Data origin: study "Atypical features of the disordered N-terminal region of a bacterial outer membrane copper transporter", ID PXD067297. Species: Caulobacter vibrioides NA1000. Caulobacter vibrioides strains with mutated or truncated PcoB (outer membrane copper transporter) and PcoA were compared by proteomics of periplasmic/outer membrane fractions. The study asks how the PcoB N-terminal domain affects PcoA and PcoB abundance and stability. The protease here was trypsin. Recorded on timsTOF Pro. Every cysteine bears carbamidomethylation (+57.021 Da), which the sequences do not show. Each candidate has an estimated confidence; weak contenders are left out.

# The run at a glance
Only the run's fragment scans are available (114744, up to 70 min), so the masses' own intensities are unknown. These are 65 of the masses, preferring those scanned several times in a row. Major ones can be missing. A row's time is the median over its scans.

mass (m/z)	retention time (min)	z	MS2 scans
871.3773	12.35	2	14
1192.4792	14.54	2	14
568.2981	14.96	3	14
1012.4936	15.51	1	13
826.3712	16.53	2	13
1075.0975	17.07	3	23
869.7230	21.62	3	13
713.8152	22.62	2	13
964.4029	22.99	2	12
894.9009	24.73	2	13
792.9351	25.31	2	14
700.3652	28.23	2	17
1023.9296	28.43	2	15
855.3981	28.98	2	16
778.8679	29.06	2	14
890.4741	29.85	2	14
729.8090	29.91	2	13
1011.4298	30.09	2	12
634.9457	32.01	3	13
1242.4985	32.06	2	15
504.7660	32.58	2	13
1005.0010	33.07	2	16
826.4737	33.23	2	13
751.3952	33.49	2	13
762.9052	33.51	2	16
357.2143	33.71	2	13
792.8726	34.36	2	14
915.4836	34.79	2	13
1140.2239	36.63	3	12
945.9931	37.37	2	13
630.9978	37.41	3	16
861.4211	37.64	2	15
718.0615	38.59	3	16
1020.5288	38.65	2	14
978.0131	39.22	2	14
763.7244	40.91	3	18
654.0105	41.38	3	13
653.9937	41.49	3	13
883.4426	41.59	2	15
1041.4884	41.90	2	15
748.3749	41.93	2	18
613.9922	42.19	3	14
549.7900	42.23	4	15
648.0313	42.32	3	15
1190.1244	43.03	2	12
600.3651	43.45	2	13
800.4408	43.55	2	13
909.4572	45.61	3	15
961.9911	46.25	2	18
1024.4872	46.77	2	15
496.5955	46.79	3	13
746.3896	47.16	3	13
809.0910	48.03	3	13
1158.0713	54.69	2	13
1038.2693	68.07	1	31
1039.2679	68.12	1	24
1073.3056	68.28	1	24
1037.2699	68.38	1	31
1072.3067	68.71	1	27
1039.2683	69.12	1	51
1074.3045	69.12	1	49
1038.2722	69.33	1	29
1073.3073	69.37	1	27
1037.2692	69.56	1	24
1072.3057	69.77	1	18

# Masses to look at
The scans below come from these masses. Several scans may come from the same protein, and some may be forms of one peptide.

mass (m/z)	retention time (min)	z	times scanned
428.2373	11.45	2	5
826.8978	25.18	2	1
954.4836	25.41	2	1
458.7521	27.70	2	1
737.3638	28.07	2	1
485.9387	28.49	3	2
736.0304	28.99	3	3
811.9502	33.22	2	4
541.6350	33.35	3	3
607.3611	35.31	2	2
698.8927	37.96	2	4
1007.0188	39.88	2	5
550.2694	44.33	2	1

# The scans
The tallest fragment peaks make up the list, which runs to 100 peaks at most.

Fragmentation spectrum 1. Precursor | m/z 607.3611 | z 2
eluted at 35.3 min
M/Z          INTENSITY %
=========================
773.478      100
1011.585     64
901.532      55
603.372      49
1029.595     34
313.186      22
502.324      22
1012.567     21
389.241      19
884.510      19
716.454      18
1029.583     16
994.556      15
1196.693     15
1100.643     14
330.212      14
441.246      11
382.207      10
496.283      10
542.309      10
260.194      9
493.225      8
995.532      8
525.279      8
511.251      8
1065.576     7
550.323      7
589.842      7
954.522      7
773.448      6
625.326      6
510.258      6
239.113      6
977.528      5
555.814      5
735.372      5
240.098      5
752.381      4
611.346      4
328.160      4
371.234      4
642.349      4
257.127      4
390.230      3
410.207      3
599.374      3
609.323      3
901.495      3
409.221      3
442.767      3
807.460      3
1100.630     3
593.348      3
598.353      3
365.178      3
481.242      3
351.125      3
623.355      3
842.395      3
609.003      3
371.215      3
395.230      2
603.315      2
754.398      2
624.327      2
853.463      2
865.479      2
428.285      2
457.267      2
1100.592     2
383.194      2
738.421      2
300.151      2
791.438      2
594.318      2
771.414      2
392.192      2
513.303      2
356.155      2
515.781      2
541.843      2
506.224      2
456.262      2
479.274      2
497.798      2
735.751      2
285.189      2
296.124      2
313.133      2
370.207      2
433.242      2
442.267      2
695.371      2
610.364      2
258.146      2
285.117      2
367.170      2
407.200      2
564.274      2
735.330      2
Fragment annotation: 260.194 is y2 +IK; 389.241 is y3 +E; 502.324 is y4 +L; 603.372 is y5 +T; 716.454 is y6 +L; 773.478 is y7 +G; 901.532 is y8 +Q; 1029.595 is y9 +Q; 1100.630 is y10 +A; 313.186 is b3 +LAQ; 441.246 is b4 +Q; 611.346 is b6 +GL; 954.522 is b9 +TLE; 371.234 is y3-H2O; 884.510 is y8-NH3; 442.267 is y8-H2O^2; 1011.585 is y9-H2O; 1012.567 is y9-NH3; 542.309 is y10-NH3^2; 481.242 is b5-NH3; 593.348 is b6-H2O; 594.318 is b6-NH3; 695.371 is b7-NH3; 807.460 is b8-H2O; 285.189 is a3; 598.353 is precursor-H2O^2; 328.160 is int(AQQ); 457.267 is int(LTLE)
Call: LAQQGLTLEIK, probability 99%

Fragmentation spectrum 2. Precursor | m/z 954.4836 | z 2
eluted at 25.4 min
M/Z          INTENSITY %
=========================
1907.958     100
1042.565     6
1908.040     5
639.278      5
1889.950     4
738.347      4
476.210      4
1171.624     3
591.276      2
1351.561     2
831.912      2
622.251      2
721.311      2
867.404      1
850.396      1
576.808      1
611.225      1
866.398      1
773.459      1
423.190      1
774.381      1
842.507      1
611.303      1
Fragment annotation: 1042.565 is y9; 774.381 is y13^2; 476.210 is b4; 639.278 is b5 +Y; 738.347 is b6 +V; 866.398 is b7 +Q; 576.808 is y10-H2O^2; 622.251 is b5-NH3; 721.311 is b6-NH3; 1907.958 is precursor
Call: VFNDYVQPNTQVAEKR, probability 90%

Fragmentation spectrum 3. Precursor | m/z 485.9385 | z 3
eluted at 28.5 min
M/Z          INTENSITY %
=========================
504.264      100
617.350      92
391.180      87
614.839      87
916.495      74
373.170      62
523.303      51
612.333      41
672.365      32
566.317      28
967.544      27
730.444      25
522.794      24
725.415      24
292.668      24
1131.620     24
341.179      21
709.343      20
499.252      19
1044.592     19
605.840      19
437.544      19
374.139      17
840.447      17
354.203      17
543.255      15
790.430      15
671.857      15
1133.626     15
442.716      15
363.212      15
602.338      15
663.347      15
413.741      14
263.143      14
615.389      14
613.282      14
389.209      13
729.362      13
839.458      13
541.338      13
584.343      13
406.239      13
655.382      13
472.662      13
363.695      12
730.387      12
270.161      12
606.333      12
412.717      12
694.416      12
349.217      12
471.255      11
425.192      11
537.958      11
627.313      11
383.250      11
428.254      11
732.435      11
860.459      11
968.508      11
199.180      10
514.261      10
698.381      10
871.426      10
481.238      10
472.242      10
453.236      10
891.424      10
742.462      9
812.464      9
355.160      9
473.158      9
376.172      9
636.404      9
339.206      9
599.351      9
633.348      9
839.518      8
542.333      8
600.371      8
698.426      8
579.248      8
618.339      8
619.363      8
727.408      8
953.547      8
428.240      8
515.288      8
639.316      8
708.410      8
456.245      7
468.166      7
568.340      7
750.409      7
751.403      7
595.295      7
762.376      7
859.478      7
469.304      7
Fragment annotation: 391.180 is y3 +EDK; 504.264 is y4 +I; 617.350 is y5 +I; 730.444 is y6 +L; 916.495 is y8 +DA; 1044.592 is y9 +K; 522.794 is y9^2; 1131.620 is y10 +S; 566.317 is y10^2; 614.839 is y11^2 +P; 671.857 is y12^2 +N; 363.695 is b7^2; 839.458 is b8 +L; 373.170 is y3-H2O; 605.840 is y11-H2O^2; 606.333 is y11-NH3^2; 663.347 is y12-NH3^2; 709.343 is b7-NH3; 499.252 is int(PSKDA); 612.333 is int(PSKDAL)
Call: LNPSKDALIIEDK, probability 99%

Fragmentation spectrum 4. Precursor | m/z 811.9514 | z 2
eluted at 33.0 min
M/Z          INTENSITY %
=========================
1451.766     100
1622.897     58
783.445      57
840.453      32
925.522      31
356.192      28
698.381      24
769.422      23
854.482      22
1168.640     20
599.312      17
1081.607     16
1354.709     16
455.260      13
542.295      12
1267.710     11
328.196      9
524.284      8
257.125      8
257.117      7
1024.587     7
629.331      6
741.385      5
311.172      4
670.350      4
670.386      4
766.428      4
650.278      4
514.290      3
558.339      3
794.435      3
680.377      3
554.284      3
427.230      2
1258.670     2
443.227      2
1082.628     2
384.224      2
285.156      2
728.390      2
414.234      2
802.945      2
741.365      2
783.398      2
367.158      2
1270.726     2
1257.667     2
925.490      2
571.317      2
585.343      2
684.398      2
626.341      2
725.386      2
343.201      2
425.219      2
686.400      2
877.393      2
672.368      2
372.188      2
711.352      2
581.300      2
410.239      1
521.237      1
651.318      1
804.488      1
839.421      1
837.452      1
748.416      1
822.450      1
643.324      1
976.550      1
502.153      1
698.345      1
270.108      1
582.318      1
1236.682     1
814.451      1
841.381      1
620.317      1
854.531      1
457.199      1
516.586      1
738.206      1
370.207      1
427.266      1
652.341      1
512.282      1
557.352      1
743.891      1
Fragment annotation: 558.339 is y5; 783.445 is y8 +PGA; 854.482 is y9 +A; 925.522 is y10 +A; 1024.587 is y11 +V; 1081.607 is y12 +G; 1168.640 is y13 +S; 1267.710 is y14 +V; 257.125 is b4; 356.192 is b5 +V; 455.260 is b6 +V; 542.295 is b7 +S; 599.312 is b8 +G; 698.381 is b9 +V; 769.422 is b10 +A; 840.453 is b11 +A; 837.452 is y9-NH3; 524.284 is b7-H2O; 581.300 is b8-H2O; 680.377 is b9-H2O; 822.450 is b11-H2O; 328.196 is a5; 427.266 is a6; 571.317 is a8; 670.386 is a9; 802.945 is precursor-H2O^2; 1622.897 is precursor; 285.156 is int(GLN); 384.224 is int(GLNV)
Call: AGGAVVSGVAAPGAGLNVR, probability 99%
Likely co-fragmented peptide: GDPPPGEGGIGGVYVPR [z=2] - 270.108 is b3; 367.158 is b4; 521.237 is b6; 650.278 is b7; 1354.709 is y14; 1451.766 is y15

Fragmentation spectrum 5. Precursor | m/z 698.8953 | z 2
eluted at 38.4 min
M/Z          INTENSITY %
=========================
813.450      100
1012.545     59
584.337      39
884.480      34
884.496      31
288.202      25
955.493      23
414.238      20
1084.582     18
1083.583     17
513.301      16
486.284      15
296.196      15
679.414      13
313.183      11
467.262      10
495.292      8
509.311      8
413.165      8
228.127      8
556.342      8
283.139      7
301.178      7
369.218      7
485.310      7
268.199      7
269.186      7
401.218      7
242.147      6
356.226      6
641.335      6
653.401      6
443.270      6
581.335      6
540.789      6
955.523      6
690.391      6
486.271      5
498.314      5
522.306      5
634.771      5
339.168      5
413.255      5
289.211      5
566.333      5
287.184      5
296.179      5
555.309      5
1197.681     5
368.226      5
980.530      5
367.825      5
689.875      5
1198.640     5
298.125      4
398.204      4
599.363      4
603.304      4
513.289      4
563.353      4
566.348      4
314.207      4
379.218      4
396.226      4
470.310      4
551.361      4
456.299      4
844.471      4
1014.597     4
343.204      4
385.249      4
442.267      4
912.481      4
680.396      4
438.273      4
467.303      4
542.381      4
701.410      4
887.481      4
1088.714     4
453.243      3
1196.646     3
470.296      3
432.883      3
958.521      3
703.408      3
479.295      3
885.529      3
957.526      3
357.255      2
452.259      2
Fragment annotation: 288.202 is y2 +IR; 603.304 is y5 +EAD; 813.450 is y7 +LP; 884.480 is y8 +A; 955.523 is y9 +A; 1012.545 is y10 +G; 1083.583 is y11 +A; 1196.646 is y12 +L; 314.207 is b3 +VTL; 385.249 is b4 +A; 442.267 is b5 +G; 513.301 is b6 +A; 584.337 is b7 +A; 296.196 is b3-H2O; 495.292 is b6-H2O; 566.333 is b7-H2O; 679.414 is b8-H2O; 485.310 is a6; 556.342 is a7; 689.875 is precursor-H2O^2; 690.391 is precursor-NH3^2; 242.147 is int(LAG); 413.165 is int(PEAD); 1084.582 is y11 iso1
Call: VTLAGAALPEADIR, probability 99%

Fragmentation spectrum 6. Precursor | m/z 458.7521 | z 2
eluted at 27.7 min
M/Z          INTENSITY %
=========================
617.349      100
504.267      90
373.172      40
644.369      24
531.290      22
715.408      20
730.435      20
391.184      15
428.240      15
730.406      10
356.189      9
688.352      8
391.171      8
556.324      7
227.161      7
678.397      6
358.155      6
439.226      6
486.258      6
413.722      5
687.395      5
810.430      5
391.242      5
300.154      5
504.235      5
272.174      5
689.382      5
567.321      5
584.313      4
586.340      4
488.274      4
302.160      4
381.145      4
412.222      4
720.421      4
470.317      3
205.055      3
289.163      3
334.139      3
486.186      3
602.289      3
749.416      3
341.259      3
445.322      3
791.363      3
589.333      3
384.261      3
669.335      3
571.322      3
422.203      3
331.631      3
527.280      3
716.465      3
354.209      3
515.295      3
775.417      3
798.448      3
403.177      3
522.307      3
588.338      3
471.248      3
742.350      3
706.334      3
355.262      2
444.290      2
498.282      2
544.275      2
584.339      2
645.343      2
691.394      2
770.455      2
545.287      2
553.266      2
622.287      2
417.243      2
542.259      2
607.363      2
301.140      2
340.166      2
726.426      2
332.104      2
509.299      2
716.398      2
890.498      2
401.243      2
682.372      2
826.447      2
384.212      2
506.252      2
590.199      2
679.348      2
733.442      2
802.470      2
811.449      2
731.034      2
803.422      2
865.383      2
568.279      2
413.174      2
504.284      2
Against scan 3, the neutral mass is about 539.30 Da lighter. Shared peaks include that scan's y3, y4, y5 and y6. Moved by the same mass: that scan's b8 to 300.154 (b3 here).
Fragment annotation: 391.184 is y3 +EDK; 504.267 is y4 +I; 617.349 is y5 +I; 730.435 is y6 +L; 401.243 is y7^2 +A; 300.154 is b3 +DAL; 373.172 is y3-H2O; 486.258 is y4-H2O; 471.248 is int(IIED)
Call: DALIIEDK, probability 98%

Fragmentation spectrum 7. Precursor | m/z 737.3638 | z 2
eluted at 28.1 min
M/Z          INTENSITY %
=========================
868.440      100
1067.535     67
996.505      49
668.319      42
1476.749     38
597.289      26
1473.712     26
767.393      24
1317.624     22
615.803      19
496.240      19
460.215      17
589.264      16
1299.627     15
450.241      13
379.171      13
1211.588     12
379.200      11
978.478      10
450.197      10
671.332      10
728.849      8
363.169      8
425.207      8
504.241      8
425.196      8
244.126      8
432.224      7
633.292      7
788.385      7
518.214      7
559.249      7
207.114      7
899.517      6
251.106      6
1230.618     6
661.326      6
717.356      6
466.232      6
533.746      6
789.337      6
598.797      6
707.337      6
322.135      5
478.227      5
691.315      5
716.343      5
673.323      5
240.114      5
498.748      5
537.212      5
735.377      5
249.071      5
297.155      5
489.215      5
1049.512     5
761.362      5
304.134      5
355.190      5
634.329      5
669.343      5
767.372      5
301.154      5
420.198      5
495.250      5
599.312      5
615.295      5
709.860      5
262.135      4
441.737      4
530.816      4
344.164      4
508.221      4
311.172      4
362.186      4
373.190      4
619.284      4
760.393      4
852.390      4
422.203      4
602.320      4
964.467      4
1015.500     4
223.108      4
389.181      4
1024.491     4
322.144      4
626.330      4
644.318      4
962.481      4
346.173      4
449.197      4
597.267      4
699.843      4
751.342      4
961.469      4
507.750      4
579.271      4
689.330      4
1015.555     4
Fragment annotation: nothing assigned
Call: no reliable match

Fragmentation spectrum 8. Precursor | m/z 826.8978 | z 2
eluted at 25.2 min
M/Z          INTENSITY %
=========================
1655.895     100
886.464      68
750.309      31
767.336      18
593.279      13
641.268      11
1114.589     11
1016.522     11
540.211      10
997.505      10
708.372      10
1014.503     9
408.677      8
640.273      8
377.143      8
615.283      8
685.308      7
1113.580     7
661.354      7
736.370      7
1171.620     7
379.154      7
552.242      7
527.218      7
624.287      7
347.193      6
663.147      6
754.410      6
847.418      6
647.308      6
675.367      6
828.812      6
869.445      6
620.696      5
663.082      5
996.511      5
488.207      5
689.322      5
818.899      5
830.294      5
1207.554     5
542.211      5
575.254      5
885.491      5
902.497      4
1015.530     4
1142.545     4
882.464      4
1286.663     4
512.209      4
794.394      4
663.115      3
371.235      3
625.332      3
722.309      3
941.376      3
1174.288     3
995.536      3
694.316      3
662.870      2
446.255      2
Fragment annotation: 347.193 is y3 +AEK; 446.255 is y4 +V; 675.367 is y6 +TQ; 886.464 is y8 +PN; 1014.503 is y9 +Q; 1113.580 is y10 +V; 377.143 is b3 +FND; 540.211 is b4 +Y; 767.336 is b6 +VQ; 1207.554 is b10; 869.445 is y8-NH3; 996.511 is y9-H2O; 997.505 is y9-NH3; 750.309 is b6-NH3
Call: FNDYVQPNTQVAEK, probability 99%

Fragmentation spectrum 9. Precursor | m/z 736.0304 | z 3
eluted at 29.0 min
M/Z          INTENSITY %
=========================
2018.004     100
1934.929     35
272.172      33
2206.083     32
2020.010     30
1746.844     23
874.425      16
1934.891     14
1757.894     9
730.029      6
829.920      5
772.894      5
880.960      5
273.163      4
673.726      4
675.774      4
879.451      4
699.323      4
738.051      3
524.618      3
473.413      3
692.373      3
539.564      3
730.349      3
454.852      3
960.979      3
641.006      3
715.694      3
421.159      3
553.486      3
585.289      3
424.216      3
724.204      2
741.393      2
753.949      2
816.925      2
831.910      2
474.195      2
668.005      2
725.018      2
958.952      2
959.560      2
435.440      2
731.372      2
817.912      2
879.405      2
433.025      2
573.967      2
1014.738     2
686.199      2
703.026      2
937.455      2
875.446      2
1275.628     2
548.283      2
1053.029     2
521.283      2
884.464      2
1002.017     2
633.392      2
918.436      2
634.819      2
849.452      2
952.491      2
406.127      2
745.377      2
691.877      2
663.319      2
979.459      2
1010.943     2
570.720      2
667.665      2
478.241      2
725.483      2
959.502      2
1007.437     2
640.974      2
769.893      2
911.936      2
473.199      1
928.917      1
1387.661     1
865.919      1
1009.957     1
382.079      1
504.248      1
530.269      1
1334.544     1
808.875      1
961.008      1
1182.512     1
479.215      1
Fragment annotation: 272.172 is y2 +PR; 585.289 is y10^2; 634.819 is y11^2 +V; 772.894 is y13^2 +YL; 829.920 is y14^2 +N; 1757.894 is y15 +V; 879.451 is y15^2; 960.979 is y16^2 +Y; 2018.004 is y17 +P; 1053.029 is y18^2 +S; 1934.929 is b17; 530.269 is b5-H2O; 958.952 is b17-H2O^2; 730.029 is precursor-H2O^3; 730.349 is precursor-NH3^3; 2206.083 is precursor; 473.199 is int(DNKD)
Call: TSPYVNYLVGRPDNKDDPR, probability 99%

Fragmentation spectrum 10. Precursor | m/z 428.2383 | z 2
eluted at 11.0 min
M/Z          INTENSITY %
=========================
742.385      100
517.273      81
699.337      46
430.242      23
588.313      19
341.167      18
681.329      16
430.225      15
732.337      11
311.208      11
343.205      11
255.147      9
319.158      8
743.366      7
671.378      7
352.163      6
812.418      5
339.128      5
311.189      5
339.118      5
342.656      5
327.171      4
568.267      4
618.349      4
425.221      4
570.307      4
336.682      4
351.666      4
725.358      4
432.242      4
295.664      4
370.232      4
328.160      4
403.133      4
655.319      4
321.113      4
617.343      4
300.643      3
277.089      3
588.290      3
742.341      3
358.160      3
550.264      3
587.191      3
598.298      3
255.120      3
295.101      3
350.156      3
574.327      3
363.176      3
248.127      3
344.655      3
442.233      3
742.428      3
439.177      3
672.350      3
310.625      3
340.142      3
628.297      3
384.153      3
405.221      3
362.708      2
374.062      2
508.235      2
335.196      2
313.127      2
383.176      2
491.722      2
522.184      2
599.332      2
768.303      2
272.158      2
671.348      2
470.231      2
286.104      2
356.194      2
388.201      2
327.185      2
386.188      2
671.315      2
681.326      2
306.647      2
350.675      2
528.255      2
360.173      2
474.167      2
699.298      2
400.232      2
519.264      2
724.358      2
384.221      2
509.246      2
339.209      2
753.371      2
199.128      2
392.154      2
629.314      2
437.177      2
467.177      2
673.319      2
Fragment annotation: 343.205 is y3 +APR; 430.242 is y4 +S; 517.273 is y5 +S; 588.313 is y6 +A; 671.348 is y7 +T(-h2o); 742.385 is y8 +A; 255.147 is y2-NH3; 570.307 is y6-H2O; 327.171 is y7-H2O^2; 725.358 is y8-NH3
Call: LAT(-h2o)ASSAPR, probability 90%

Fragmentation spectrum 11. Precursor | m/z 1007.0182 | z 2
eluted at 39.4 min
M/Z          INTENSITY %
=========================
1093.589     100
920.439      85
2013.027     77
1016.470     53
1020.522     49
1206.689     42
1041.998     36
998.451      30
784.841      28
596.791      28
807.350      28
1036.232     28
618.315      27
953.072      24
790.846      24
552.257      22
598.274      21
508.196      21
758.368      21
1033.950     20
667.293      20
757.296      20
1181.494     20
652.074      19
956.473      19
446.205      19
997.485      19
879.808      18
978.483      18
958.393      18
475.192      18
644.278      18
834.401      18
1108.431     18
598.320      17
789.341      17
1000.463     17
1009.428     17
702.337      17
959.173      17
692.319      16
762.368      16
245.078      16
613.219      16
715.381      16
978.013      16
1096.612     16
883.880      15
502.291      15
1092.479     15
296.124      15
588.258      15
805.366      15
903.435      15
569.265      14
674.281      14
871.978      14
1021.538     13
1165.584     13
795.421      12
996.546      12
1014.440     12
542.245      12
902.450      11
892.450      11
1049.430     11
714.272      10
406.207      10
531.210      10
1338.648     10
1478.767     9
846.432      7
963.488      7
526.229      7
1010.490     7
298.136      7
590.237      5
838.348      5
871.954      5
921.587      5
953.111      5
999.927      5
Fragment annotation: 618.315 is y5; 996.546 is y9; 1093.589 is y10 +P; 1206.689 is y11 +L; 644.278 is b7; 807.350 is b8 +Y; 920.439 is b9 +L; 298.136 is b3-H2O; 569.265 is b6-H2O; 789.341 is b8-H2O; 2013.027 is precursor
Call: IDSAEAGYLPPPALESVQR, probability 90%

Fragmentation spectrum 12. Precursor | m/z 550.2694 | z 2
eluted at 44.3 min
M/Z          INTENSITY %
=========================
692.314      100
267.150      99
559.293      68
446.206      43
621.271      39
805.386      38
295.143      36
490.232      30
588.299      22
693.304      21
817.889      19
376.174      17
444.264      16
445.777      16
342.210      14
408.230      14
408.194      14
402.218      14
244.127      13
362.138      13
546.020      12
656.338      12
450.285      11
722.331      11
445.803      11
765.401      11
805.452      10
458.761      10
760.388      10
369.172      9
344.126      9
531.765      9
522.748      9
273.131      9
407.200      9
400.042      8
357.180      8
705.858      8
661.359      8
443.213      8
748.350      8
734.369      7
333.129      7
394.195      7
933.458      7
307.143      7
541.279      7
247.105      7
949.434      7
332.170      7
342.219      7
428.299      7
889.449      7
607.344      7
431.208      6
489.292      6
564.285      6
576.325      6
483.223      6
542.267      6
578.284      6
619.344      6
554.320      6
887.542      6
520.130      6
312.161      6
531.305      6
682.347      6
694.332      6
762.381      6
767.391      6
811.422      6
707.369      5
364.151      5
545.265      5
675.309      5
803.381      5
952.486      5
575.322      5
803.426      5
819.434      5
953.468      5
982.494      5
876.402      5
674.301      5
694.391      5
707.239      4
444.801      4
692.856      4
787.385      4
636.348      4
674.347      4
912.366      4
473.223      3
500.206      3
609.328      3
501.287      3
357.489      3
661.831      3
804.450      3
Fragment annotation: 362.138 is y3 +DPM; 490.232 is y4 +K; 621.271 is y5 +M; 692.314 is y6 +A; 805.386 is y7 +I; 295.143 is b2 +FF; 408.230 is b3 +I; 344.126 is y3-H2O; 674.301 is y6-H2O; 787.385 is y7-H2O; 394.195 is y7-H2O^2; 933.458 is b8-NH3; 267.150 is a2; 444.264 is int(IAMK); 446.206 is int(AMKD)
Call: FFIAMKDPM, probability 99%

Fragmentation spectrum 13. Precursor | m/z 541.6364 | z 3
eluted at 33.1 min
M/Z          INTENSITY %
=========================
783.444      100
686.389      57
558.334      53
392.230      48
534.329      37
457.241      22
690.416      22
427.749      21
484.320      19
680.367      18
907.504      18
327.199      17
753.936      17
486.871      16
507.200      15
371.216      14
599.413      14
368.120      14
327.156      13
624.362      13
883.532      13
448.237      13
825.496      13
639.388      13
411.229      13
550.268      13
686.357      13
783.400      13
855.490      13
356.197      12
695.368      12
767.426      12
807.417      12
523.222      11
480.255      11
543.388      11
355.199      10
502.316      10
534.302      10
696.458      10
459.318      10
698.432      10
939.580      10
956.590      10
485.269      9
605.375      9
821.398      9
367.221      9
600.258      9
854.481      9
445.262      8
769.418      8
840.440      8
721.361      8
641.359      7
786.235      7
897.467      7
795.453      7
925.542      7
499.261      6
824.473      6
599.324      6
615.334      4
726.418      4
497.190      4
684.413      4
The same neutral mass as scan 4, at another charge and at about the same time. Shared peaks include scan 4's b5, b8, b10, y5, y8 and y9.
Fragment annotation: 558.334 is y5; 686.389 is y7 +GA; 783.444 is y8 +P; 392.230 is y8^2; 854.481 is y9 +A; 427.749 is y9^2; 356.197 is b5; 599.324 is b8 +VSG; 769.418 is b10 +VA; 767.426 is y18-H2O^2; 680.367 is b9-H2O; 327.199 is int(LNV)
Call: AGGAVVSGVAAPGAGLNVR, probability 90%

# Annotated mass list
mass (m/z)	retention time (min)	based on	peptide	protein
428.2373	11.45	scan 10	LAT(-h2o)ASSAPR	Lipoprotein (A0A0H3C750)
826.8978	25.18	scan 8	FNDYVQPNTQVAEK	Lipoprotein (A0A0H3CD03)
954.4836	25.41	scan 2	VFNDYVQPNTQVAEKR	Lipoprotein (A0A0H3CD03)
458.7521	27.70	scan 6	DALIIEDK	Lipoprotein (A0A0H3CD03)
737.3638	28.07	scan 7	unknown	-
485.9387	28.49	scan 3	LNPSKDALIIEDK	Lipoprotein (A0A0H3CD03)
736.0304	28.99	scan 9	TSPYVNYLVGRPDNKDDPR	Lipoprotein (A0A0H3CD03)
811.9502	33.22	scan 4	AGGAVVSGVAAPGAGLNVR	Lipoprotein (A0A0H3C750)
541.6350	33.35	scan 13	AGGAVVSGVAAPGAGLNVR	Lipoprotein (A0A0H3C750)
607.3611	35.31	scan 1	LAQQGLTLEIK	Lipoprotein (A0A0H3CD03)
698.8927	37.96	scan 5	VTLAGAALPEADIR	Lipoprotein (A0A0H3C750)
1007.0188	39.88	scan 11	IDSAEAGYLPPPALESVQR	Lipoprotein (A0A0H3C750)
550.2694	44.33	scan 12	FFIAMKDPM	Lipoprotein (A0A0H3C750)

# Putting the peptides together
- Scans 1, 2, 3, 6, 8 and 9: 6 peptides of Lipoprotein (CCNA_02747, A0A0H3CD03). These scans cover residues 55-81 and 210-241 of its 270 residues.
- Scans 4, 5, 10, 11, 12 and 13: 5 peptides of Lipoprotein (CCNA_01373, A0A0H3C750). These scans cover residues 39-57, 62-75, 144-152, 161-179 and 196-204 of its 268 residues.